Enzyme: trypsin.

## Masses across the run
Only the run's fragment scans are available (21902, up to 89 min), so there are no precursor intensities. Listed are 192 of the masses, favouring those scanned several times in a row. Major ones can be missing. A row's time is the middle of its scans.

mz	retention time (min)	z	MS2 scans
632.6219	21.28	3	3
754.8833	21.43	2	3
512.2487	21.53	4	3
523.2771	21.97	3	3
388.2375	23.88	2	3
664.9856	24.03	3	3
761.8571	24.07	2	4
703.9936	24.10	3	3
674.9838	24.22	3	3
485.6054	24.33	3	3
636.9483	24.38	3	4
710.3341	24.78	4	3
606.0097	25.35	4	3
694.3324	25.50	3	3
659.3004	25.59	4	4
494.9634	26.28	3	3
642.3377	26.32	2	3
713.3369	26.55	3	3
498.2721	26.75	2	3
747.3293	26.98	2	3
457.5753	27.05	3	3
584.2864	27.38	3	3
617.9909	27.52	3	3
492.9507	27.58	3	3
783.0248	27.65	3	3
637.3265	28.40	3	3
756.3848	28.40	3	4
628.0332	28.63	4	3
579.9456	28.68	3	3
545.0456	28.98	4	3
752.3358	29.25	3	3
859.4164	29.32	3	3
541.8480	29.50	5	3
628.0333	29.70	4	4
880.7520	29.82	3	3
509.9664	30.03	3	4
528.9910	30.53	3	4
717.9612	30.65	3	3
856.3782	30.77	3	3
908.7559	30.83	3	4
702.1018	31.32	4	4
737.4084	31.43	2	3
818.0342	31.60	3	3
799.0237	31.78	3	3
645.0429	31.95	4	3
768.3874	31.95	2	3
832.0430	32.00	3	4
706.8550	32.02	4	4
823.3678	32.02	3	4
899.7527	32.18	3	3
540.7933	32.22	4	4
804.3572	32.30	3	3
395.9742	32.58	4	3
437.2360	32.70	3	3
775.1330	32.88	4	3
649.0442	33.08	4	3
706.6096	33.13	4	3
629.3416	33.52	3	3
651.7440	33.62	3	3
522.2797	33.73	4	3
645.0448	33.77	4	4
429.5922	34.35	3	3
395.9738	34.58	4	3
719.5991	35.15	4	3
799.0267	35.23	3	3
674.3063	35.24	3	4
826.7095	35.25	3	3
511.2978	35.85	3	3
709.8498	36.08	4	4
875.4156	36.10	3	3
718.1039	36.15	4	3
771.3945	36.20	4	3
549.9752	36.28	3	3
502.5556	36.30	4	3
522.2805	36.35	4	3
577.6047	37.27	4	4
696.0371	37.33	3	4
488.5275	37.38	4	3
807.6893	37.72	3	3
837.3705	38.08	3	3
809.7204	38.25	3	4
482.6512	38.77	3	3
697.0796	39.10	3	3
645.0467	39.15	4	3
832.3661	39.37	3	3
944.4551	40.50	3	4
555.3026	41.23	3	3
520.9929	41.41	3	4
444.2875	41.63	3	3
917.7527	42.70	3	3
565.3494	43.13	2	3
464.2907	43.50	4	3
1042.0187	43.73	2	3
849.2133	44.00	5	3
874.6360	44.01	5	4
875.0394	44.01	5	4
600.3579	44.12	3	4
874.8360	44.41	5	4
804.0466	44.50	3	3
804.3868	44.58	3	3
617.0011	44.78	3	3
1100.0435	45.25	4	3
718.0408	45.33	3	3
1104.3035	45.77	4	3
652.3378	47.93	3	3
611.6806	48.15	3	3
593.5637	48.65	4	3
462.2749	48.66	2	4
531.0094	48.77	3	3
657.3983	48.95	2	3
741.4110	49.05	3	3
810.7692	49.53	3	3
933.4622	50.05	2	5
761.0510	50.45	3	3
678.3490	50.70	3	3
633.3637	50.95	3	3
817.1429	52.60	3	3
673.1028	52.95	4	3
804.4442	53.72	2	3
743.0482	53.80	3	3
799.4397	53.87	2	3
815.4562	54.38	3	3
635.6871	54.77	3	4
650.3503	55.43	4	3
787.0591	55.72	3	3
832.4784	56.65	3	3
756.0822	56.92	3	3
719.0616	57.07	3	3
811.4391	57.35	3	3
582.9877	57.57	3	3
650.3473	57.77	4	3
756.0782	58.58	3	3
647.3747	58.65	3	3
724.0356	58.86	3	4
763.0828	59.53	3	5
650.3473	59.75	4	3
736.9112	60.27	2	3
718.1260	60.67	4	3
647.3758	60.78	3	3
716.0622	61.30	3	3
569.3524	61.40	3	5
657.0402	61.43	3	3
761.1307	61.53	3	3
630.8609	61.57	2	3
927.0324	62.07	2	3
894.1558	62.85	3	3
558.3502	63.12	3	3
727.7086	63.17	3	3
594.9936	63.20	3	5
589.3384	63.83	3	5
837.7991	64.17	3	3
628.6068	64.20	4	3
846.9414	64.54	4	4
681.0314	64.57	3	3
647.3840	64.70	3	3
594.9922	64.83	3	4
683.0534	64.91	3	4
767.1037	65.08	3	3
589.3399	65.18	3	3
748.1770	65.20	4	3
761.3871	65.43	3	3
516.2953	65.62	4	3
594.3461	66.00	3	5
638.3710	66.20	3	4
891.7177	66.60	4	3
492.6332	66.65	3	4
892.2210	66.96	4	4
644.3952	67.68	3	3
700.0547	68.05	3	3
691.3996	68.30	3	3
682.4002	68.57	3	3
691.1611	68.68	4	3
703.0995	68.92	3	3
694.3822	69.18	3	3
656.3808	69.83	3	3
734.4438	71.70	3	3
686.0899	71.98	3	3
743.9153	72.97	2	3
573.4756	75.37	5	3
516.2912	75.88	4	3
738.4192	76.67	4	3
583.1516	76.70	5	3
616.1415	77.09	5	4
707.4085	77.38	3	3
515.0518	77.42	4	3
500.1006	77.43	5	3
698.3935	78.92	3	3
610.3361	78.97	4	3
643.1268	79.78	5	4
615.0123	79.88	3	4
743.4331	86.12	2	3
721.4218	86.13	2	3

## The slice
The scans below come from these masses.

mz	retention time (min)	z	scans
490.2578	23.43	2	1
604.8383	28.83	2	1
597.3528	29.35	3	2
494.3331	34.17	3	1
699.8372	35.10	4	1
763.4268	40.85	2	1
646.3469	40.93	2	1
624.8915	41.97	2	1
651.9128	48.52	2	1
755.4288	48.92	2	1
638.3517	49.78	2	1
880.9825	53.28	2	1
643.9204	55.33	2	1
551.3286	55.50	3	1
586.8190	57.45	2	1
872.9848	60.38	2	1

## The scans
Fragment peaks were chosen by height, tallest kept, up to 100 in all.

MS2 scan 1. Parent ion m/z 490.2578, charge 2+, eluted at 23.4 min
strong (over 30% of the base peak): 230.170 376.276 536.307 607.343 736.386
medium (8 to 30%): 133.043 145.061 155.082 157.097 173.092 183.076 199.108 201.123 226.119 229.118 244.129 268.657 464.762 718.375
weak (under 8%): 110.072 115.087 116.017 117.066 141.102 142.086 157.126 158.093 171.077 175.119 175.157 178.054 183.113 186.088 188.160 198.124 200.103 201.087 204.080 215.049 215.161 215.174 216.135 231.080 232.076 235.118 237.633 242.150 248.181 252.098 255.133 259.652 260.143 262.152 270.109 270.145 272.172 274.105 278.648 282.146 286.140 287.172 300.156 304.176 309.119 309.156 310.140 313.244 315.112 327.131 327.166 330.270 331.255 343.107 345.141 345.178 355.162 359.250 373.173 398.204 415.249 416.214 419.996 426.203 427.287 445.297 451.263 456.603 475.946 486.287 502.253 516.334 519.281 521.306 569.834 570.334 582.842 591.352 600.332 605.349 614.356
Identified fragments: 117.07 a2, 133.04 imm(C(cam)), 145.06 b2, 157.10 int GV, 173.09 int EA-CO, 183.08 int EA-H2O, 201.09 int EA, 201.12 int VE-CO, 204.08 int AC[Carbamidomethyl]-CO, 216.14 a3, 226.12 b3-H2O, 229.12 int VE, 230.17 tag ion, 232.08 int AC[Carbamidomethyl], 244.13 b3, 282.15 int VEA-H2O, 286.14 int GVE, 300.16 int VEA, 345.18 a4, 355.16 b4-H2O, 359.25 y1-NH3, 373.17 b4, 376.28 y1, 426.20 b5-H2O, 519.28 y2-NH3, 536.31 y2, 607.34 y3, 718.38 y4-H2O, 736.39 y4
Leading candidate: SGVEAC[Carbamidomethyl]K[TMT6plex]
Estimated confidence: high
Other contenders: none close

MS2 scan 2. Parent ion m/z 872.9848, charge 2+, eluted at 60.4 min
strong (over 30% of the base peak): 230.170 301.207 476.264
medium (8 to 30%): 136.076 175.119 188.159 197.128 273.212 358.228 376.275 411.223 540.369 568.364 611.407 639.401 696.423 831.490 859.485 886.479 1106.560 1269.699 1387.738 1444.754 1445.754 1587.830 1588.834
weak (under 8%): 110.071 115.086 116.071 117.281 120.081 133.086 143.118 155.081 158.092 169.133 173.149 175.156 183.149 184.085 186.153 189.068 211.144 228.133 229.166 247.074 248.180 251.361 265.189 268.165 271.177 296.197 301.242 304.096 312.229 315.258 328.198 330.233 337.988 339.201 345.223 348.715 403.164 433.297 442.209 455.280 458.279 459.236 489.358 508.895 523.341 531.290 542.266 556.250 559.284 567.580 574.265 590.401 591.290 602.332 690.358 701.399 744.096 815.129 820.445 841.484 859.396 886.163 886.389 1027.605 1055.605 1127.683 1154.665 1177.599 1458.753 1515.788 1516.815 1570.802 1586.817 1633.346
Identified fragments: 136.08 imm(Y), 155.08 int GP, 158.09 y1-NH3, 169.13 int PV-CO, 175.12 y1, 183.15 int PL-CO, 189.07 int MG, 197.13 int PV, 211.14 int PL, 230.17 tag ion, 247.07 int DM, 268.17 int GPL, 271.18 y2-NH3, 273.21 a1, 296.20 int PVV, 301.21 b1, 304.10 int DMG, 328.20 y3-NH3, 330.23 a2, 339.20 int GPLA, 345.22 y3, 358.23 b2, 403.16 int VDMG, 411.22 int PVVD, 455.28 b3, 459.24 y4-NH3, 476.26 y4, 540.37 a4, 542.27 int PVVDM, 568.36 b4, 574.27 y5-NH3, 591.29 y5, 611.41 a5, 639.40 b5, 690.36 y6, 696.42 b6, 831.49 a7, 859.49 b7, 886.48 y8, 1027.61 a9, 1055.61 b9, 1106.56 y10, 1154.67 b10, 1177.60 y11, 1269.70 b11, 1387.74 y13, 1444.75 y14, 1445.75 y14 13C
Leading candidate: [TMT6plex]-AGPLAGYPVVDMGIR
Estimated confidence: very high
Other contenders: none close

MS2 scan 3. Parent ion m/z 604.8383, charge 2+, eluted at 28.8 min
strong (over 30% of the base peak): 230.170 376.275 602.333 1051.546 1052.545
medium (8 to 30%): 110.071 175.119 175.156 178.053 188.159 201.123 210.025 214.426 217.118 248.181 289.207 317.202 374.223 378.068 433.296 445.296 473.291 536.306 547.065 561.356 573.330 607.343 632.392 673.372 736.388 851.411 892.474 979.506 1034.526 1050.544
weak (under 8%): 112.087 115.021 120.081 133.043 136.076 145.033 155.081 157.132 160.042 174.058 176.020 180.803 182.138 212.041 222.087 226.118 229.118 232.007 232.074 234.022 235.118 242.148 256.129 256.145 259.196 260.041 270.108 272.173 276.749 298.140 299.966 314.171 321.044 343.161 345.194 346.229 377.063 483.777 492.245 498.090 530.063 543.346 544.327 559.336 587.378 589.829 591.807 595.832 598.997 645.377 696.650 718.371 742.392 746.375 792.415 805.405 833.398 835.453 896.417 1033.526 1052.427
Against scan 1, the neutral mass is about 229.16 Da heavier. The peaks in common include scan 1's y1, y2, y3 and y4. Moved by the same mass: that scan's b2 to 374.22, b3 to 473.29, b4 to 602.33.
Identified fragments: 133.04 imm(C(cam)), 230.17 tag ion, 289.21 a1, 317.20 b1, 346.23 a2, 374.22 b2, 376.28 y1, 445.30 a3, 473.29 b3, 536.31 y2, 595.83 precursor-H2O^2+, 602.33 b4, 607.34 y3, 645.38 a5, 673.37 b5, 718.37 y4-H2O, 736.39 y4, 805.41 a6, 833.40 b6, 835.45 y5, 892.47 y6
Leading candidate: [TMT6plex]-SGVEAC[Carbamidomethyl]K[TMT6plex]
Estimated confidence: very high
Other contenders: none close

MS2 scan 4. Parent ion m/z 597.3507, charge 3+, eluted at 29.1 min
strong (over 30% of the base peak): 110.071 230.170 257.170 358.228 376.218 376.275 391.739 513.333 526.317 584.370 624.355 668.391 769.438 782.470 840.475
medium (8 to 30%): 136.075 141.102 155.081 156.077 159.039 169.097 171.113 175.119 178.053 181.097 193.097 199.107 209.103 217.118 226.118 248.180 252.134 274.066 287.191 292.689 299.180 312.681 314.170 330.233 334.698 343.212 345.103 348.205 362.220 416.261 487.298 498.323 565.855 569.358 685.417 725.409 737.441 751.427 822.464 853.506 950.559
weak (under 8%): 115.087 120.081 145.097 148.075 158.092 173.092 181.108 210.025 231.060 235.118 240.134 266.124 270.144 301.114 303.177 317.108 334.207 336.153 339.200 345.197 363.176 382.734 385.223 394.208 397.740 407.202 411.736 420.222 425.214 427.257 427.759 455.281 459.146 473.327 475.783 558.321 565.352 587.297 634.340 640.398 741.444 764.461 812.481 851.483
Identified fragments: 110.07 imm(H), 141.10 int AP-CO, 145.10 int AT-CO, 155.08 int AT-H2O, 169.10 int AP, 171.11 int PT-CO, 173.09 int AT, 181.10 int PT-H2O, 181.11 int AH-CO, 199.11 int PT, 209.10 int AH, 230.17 tag ion, 240.13 int APA, 252.13 int TAP-H2O, 257.17 y2^2+, 270.14 int TAP, 287.19 b1, 292.69 y3^2+, 330.23 a2, 334.21 y4-H2O^2+, 334.70 y4-NH3^2+, 343.21 y4^2+, 358.23 b2, 376.28 y1, 382.73 y5-H2O^2+, 391.74 y5^2+, 407.20 int PTAH, 427.26 y6^2+, 427.76 y6^2+ 13C, 455.28 b3, 475.78 y7^2+, 498.32 a4, 513.33 y2, 526.32 b4, 584.37 y3, 624.36 y11-NH3^2+, 640.40 a6, 668.39 b6, 685.42 y4, 741.44 a7, 751.43 b7-H2O, 764.46 y5-H2O, 769.44 b7, 782.47 y5, 812.48 a8, 822.46 b8-H2O, 840.48 b8, 853.51 y6, 950.56 y7
Leading candidate: [TMT6plex]-GAPAAATAPAPTAHK[TMT6plex]
Estimated confidence: very high
Other contenders: none close

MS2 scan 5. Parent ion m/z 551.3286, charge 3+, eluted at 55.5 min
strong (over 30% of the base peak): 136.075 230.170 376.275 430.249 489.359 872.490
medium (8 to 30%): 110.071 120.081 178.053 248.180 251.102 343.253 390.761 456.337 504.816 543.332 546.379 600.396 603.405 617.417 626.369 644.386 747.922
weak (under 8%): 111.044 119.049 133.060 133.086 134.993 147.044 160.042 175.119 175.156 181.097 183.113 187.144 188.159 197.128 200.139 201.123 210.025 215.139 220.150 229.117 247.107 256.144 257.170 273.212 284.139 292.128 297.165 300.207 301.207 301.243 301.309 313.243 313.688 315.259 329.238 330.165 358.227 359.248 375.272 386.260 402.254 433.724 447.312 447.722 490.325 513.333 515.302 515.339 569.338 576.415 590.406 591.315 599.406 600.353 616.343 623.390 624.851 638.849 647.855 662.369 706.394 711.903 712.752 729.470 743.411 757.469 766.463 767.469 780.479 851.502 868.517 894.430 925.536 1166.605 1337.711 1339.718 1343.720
Identified fragments: 136.08 imm(Y), 187.14 int IT-CO, 197.13 int IT-H2O, 201.12 int LD-CO, 215.14 int IT, 229.12 int LD, 230.17 tag ion, 273.21 a1, 292.13 int YQ, 301.21 b1, 330.17 int TLD, 359.25 y1-NH3, 376.28 y1, 402.25 a2, 430.25 b2, 489.36 y2, 515.34 a3, 543.33 b3, 599.41 y3-H2O, 600.40 y3-NH3, 617.42 y3, 626.37 b4-H2O, 644.39 b4, 729.47 a5, 757.47 b5, 780.48 y4, 872.49 b6
Leading candidate: [TMT6plex]-AEITLDYQLK[TMT6plex]
Estimated confidence: very high
Other contenders: none close

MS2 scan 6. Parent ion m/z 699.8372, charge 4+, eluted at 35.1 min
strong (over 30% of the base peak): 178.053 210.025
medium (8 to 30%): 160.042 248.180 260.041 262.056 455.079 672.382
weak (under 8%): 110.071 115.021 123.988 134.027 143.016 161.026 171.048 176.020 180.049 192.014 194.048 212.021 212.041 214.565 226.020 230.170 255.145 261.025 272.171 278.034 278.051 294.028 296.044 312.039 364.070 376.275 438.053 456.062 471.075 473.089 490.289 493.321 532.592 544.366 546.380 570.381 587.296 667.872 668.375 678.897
Identified fragments: no ion series assigned
Leading candidate: no peptide assigned

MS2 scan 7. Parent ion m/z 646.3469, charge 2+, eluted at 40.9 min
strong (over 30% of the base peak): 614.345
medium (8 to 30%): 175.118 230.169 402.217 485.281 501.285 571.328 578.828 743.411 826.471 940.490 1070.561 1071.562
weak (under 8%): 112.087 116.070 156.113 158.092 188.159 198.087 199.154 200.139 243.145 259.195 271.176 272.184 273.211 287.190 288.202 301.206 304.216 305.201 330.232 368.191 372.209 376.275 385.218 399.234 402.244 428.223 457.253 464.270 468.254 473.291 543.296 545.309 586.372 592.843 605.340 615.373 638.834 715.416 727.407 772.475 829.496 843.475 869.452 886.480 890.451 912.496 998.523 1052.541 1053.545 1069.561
Identified fragments: 112.09 imm(R-NH3), 158.09 y1-NH3, 175.12 y1, 230.17 tag ion, 259.20 a1, 271.18 y2-NH3, 287.19 b1, 288.20 y2, 385.22 y3-NH3, 402.22 b2, 402.24 y3, 473.29 a3, 485.28 y4-CH4SO, 501.29 b3, 614.35 precursor-CH4SO^2+, 715.42 a5, 727.41 y6-CH4SO, 743.41 b5, 826.47 y7-CH4SO, 890.45 b6, 940.49 b7-CH4SO
Leading candidate: [TMT6plex]-GDVLEM[Oxidation]NIR
Estimated confidence: very high
Other contenders: none close

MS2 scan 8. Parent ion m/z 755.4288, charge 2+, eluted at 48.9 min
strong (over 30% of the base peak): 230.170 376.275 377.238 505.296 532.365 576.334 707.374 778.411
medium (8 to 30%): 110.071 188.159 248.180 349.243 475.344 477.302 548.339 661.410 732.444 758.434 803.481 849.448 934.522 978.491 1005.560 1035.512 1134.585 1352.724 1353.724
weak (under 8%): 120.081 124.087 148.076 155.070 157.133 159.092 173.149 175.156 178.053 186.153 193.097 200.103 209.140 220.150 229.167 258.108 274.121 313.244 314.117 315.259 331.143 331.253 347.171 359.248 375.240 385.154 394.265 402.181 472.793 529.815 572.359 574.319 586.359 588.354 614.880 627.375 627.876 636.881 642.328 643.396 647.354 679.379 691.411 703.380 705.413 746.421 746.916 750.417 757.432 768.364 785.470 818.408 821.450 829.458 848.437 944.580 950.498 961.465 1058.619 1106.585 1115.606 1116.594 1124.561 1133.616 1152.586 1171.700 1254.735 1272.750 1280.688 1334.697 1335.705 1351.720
Identified fragments: 120.08 imm(F), 200.10 int QA, 230.17 tag ion, 258.11 int AEG, 274.12 int AMA, 331.14 int QAM, 349.24 a1, 359.25 y1-NH3, 376.28 y1, 377.24 b1, 402.18 int QAMA, 475.34 y2, 477.30 a2, 505.30 b2, 532.37 y3, 548.34 a3, 576.33 b3, 643.40 y4-H2O, 661.41 y4, 679.38 a4, 707.37 b4, 732.44 y5, 746.42 precursor-H2O^2+, 746.92 precursor-NH3^2+, 750.42 a5, 778.41 b5, 785.47 y6-H2O, 803.48 y6, 821.45 a6, 849.45 b6, 934.52 y7, 950.50 a7, 961.47 b7-NH3, 978.49 b7, 1005.56 y8, 1035.51 b8, 1106.59 a9, 1115.61 y9-H2O, 1116.59 y9-NH3, 1133.62 y9, 1134.59 b9
Leading candidate: [TMT6plex]-FQAMAAEGVK[TMT6plex]
Estimated confidence: very high
Other contenders: none close

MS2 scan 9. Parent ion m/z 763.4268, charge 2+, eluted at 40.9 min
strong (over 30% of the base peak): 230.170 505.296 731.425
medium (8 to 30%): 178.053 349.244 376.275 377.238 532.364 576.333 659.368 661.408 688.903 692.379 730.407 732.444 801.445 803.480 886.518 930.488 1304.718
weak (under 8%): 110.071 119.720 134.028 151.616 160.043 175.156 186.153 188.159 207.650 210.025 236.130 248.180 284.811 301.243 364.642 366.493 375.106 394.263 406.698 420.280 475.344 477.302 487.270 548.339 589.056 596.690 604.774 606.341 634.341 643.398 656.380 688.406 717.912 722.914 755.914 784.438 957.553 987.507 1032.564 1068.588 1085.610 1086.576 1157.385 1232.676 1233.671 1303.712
Against scan 8, the neutral mass is about 16.00 Da heavier. The peaks in common include that scan's b2, b3, y1, y2, y3, y4, y5 and y6.
Identified fragments: 230.17 tag ion, 349.24 a1, 376.28 y1, 377.24 b1, 475.34 y2, 477.30 a2, 505.30 b2, 532.36 y3, 548.34 a3, 576.33 b3, 643.40 y4-H2O, 659.37 b4-CH4SO, 661.41 y4, 730.41 b5-CH4SO, 731.43 precursor-CH4SO^2+, 732.44 y5, 801.45 b6-CH4SO, 803.48 y6, 886.52 y7-CH4SO, 930.49 b7-CH4SO, 957.55 y8-CH4SO, 987.51 b8-CH4SO, 1085.61 y9-CH4SO, 1086.58 b9-CH4SO
Leading candidate: [TMT6plex]-FQAM[Oxidation]AAEGVK[TMT6plex]
Estimated confidence: very high
Other contenders: none close

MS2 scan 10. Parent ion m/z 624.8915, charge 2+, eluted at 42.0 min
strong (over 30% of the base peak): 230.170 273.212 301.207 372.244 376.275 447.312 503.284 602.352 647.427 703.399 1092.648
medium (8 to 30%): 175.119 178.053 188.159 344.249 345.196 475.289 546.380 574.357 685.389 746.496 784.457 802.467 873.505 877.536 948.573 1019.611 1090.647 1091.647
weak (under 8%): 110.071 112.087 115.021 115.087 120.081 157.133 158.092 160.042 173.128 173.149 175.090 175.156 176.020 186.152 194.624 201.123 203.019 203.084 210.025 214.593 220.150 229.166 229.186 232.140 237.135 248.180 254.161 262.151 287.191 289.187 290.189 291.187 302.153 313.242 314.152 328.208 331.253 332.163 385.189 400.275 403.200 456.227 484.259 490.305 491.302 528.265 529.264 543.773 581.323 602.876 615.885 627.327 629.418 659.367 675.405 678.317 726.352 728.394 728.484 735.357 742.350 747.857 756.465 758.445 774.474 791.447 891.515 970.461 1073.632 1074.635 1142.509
Identified fragments: 173.13 int VT-CO, 175.09 int AM-CO, 201.12 int VT, 203.08 int AM, 230.17 tag ion, 273.21 a1, 301.21 b1, 302.15 int AMV, 314.15 int MVT-H2O, 332.16 int MVT, 344.25 a2, 372.24 b2, 376.28 y1, 403.20 int AMVT, 447.31 y2, 475.29 a3, 503.28 b3, 546.38 y3, 574.36 a4, 602.35 b4, 615.89 precursor-H2O^2+, 629.42 y4-H2O, 647.43 y4, 675.41 a5, 685.39 b5-H2O, 703.40 b5, 728.48 y5-H2O, 746.50 y5, 774.47 a6, 784.46 b6-H2O, 802.47 b6, 873.51 b7, 877.54 y6, 948.57 y7
Leading candidate: [TMT6plex]-AAMVTVAK[TMT6plex]
Estimated confidence: very high
Other contenders: none close

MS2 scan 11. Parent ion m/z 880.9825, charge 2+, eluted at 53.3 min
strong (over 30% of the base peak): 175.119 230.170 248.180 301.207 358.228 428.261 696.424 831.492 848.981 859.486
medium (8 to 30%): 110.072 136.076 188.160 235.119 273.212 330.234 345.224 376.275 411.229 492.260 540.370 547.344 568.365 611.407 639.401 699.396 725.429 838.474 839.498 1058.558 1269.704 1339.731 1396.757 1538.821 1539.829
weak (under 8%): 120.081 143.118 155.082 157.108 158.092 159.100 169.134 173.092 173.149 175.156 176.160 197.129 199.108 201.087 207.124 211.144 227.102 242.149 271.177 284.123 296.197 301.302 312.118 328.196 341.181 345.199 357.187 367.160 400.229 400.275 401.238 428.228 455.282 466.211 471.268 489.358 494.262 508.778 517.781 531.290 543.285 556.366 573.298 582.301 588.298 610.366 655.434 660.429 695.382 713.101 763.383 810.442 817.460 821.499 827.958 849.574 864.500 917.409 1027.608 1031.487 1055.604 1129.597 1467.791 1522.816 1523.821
Against scan 2, the neutral mass is about 16.00 Da heavier. Shared peaks include that scan's b4, b5, b6, b7, b9, b11, y1 and y3. Moved by the same mass: that scan's y4 to 492.26.
Identified fragments: 136.08 imm(Y), 157.11 y1-H2O, 158.09 y1-NH3, 175.12 y1, 230.17 tag ion, 242.15 int LAG, 271.18 y2-NH3, 273.21 a1, 296.20 int PVV, 301.21 b1, 328.20 y3-NH3, 330.23 a2, 345.22 y3, 358.23 b2, 428.26 y4-CH4SO, 455.28 b3, 492.26 y4, 540.37 a4, 543.29 y5-CH4SO, 568.37 b4, 588.30 y11-H2O^2+, 611.41 a5, 639.40 b5, 696.42 b6, 831.49 a7, 838.47 y8-CH4SO, 848.98 precursor-CH4SO^2+, 859.49 b7, 1027.61 a9, 1055.60 b9, 1058.56 y10-CH4SO, 1129.60 y11-CH4SO, 1269.70 b11, 1339.73 y13-CH4SO, 1396.76 y14-CH4SO
Leading candidate: [TMT6plex]-AGPLAGYPVVDM[Oxidation]GIR
Estimated confidence: very high
Other contenders: none close

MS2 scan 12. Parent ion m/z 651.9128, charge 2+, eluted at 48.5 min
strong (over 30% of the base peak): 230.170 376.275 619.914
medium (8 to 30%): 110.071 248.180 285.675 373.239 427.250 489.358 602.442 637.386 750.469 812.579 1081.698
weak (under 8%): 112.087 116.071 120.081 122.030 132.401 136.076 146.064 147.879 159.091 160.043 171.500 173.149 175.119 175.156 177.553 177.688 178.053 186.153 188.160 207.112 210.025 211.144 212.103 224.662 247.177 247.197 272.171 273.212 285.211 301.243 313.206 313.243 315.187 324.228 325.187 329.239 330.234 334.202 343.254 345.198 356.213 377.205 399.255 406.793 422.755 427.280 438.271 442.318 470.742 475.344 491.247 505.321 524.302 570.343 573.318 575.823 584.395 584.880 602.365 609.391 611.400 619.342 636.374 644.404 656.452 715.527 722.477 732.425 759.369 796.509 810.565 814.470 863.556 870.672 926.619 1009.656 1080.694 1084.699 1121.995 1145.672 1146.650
Identified fragments: 230.17 tag ion, 376.28 y1, 377.21 b1, 406.79 y5^2+, 427.25 b2-CH4SO, 489.36 y2, 491.25 b2, 524.30 b3-CH4SO, 602.44 y3, 619.91 precursor-CH4SO^2+, 637.39 b4-CH4SO, 715.53 y4, 750.47 b5-CH4SO, 812.58 y5, 814.47 b5, 863.56 b6-CH4SO, 926.62 y6
Leading candidate: [TMT6plex]-M[Oxidation]NPLIIK[TMT6plex]
Estimated confidence: very high
Other contenders: none close

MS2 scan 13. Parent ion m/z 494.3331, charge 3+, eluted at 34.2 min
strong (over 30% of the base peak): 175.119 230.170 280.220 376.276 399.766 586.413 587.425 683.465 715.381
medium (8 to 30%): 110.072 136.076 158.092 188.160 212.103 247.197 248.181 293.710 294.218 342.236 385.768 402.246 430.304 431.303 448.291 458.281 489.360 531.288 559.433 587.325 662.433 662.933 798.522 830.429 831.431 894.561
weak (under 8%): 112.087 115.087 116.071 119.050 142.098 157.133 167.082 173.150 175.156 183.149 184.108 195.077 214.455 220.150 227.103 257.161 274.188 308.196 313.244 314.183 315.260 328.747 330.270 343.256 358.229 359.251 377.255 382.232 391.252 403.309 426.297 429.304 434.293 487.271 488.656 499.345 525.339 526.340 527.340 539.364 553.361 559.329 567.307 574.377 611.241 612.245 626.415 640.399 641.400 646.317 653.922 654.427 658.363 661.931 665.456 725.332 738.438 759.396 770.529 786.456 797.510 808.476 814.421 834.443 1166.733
Identified fragments: 230.17 tag ion, 293.71 y3^2+, 294.22 b1^2+, 308.20 int PPI, 342.24 y4^2+, 359.25 y1-NH3, 376.28 y1, 391.25 b3-NH3^2+, 399.77 b3^2+, 448.29 b4^2+, 488.66 precursor-NH3^3+, 489.36 y2, 553.36 b6^2+, 559.43 a1, 586.41 y3, 587.43 b1, 665.46 y4-H2O, 683.47 y4, 770.53 a3, 797.51 y5, 798.52 b3, 894.56 y6
Leading candidate: [TMT6plex]-K[TMT6plex]PNPPIK[TMT6plex]
Estimated confidence: very high
Other contenders: none close

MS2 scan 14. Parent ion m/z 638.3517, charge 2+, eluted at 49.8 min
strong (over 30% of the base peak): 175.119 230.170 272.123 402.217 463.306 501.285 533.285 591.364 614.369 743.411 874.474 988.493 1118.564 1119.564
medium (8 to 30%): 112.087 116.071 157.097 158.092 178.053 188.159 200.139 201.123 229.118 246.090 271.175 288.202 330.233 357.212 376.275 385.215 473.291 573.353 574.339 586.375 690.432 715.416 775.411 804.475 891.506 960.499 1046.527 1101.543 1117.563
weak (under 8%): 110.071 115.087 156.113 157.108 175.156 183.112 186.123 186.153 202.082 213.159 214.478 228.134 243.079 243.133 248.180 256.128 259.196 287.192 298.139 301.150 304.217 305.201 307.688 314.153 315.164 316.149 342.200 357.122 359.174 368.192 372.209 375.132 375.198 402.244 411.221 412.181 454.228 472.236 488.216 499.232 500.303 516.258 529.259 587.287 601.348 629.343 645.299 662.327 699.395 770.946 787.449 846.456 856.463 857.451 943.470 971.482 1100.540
Against scan 7, this peptide measures about 15.99 Da lighter. The peaks in common include scan 7's b1, b2, b3, b5, y1, y2 and y3.
Identified fragments: 112.09 imm(R-NH3), 157.11 y1-H2O, 158.09 y1-NH3, 175.12 y1, 200.14 int NI-CO, 213.16 int VL, 228.13 int NI, 230.17 tag ion, 243.13 int LE, 246.09 int MN, 259.20 a1, 271.18 y2-NH3, 287.19 b1, 288.20 y2, 342.20 int VLE, 357.12 int EMN-H2O, 359.17 int MNI, 375.13 int EMN, 385.22 y3-NH3, 402.22 b2, 402.24 y3, 473.29 a3, 488.22 int LEMN, 501.29 b3, 516.26 y4-NH3, 533.29 y4, 586.38 a4, 614.37 b4, 629.34 precursor-H2O^2+, 645.30 y5-NH3, 662.33 y5, 715.42 a5, 743.41 b5, 775.41 y6, 856.46 y7-H2O, 857.45 y7-NH3, 874.47 y7, 960.50 a7, 988.49 b7
Leading candidate: [TMT6plex]-GDVLEMNIR
Estimated confidence: very high
Other contenders: none close

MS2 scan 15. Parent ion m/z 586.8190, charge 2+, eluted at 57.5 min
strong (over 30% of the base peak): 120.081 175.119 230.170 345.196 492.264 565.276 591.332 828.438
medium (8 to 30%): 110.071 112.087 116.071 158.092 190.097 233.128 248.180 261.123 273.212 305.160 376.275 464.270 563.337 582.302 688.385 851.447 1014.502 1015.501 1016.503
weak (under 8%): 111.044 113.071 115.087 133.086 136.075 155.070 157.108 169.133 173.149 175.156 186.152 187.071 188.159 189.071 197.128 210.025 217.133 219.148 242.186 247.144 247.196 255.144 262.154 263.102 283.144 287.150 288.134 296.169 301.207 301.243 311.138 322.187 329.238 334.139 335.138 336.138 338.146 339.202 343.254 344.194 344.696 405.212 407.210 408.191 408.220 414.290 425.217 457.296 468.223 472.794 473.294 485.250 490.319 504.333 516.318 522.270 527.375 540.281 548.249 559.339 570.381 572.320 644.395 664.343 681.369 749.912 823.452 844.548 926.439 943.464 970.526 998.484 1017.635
Identified fragments: 112.09 imm(R-NH3), 120.08 imm(F), 136.08 imm(Y), 157.11 y1-H2O, 158.09 y1-NH3, 169.13 int VP-CO, 175.12 y1, 197.13 int VP, 219.15 int FV-CO, 230.17 tag ion, 233.13 int PY-CO, 247.14 int FV, 261.12 int PY, 283.14 y4-NH3^2+, 305.16 y2-NH3, 311.14 int YF, 322.19 y2, 344.19 int FVP, 345.20 b1, 408.19 int PYF, 464.27 a2, 468.22 y3-NH3, 485.25 y3, 492.26 b2, 563.34 a3, 565.28 y4-NH3, 582.30 y4, 591.33 b3, 664.34 y5-NH3, 681.37 y5, 688.39 b4, 823.45 a5, 828.44 y6, 851.45 b5
Leading candidate: [TMT6plex]-DFVPYFR
Estimated confidence: very high
Other contenders: none close

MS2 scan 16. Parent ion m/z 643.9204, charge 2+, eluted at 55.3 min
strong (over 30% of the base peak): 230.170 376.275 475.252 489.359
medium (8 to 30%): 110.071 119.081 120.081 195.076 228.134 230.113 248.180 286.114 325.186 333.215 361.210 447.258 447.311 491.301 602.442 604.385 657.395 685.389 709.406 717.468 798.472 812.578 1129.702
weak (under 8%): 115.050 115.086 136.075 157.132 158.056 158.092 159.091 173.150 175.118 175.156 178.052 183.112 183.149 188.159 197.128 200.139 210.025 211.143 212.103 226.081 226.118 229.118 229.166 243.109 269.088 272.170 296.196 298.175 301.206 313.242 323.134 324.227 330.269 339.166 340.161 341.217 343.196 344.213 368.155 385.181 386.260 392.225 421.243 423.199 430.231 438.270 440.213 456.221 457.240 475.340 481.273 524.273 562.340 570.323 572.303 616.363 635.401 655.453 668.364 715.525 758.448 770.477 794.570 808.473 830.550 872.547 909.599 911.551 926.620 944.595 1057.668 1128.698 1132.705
Relative to scan 12, this peptide measures about 15.98 Da lighter. The peaks in common include scan 12's y1, y2, y3, y4, y5 and y6. Shifted by that mass: scan 12's b2 to 475.25, b5 to 798.47.
Identified fragments: 230.17 tag ion, 324.23 int PLI, 325.19 int NPL, 333.22 a1, 361.21 b1, 376.28 y1, 438.27 int NPLI, 447.26 a2, 457.24 b2-H2O, 475.25 b2, 489.36 y2, 572.30 b3, 602.44 y3, 635.40 precursor-NH3^2+, 657.40 a4, 668.36 b4-NH3, 685.39 b4, 715.53 y4, 770.48 a5, 798.47 b5, 812.58 y5, 909.60 y6-NH3, 911.55 b6, 926.62 y6
Leading candidate: [TMT6plex]-MNPLIIK[TMT6plex]
Estimated confidence: very high
Other contenders: none close

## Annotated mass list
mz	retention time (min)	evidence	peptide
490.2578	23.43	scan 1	SGVEAC[Carbamidomethyl]K[TMT6plex]
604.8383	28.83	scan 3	[TMT6plex]-SGVEAC[Carbamidomethyl]K[TMT6plex]
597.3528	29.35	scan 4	[TMT6plex]-GAPAAATAPAPTAHK[TMT6plex]
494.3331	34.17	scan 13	[TMT6plex]-K[TMT6plex]PNPPIK[TMT6plex]
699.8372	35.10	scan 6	unknown
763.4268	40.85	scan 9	[TMT6plex]-FQAM[Oxidation]AAEGVK[TMT6plex]
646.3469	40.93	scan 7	[TMT6plex]-GDVLEM[Oxidation]NIR
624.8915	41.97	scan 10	[TMT6plex]-AAMVTVAK[TMT6plex]
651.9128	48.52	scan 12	[TMT6plex]-M[Oxidation]NPLIIK[TMT6plex]
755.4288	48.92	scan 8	[TMT6plex]-FQAMAAEGVK[TMT6plex]
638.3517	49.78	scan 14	[TMT6plex]-GDVLEMNIR
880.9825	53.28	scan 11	[TMT6plex]-AGPLAGYPVVDM[Oxidation]GIR
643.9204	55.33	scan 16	[TMT6plex]-MNPLIIK[TMT6plex]
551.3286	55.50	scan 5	[TMT6plex]-AEITLDYQLK[TMT6plex]
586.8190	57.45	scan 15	[TMT6plex]-DFVPYFR
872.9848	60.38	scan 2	[TMT6plex]-AGPLAGYPVVDMGIR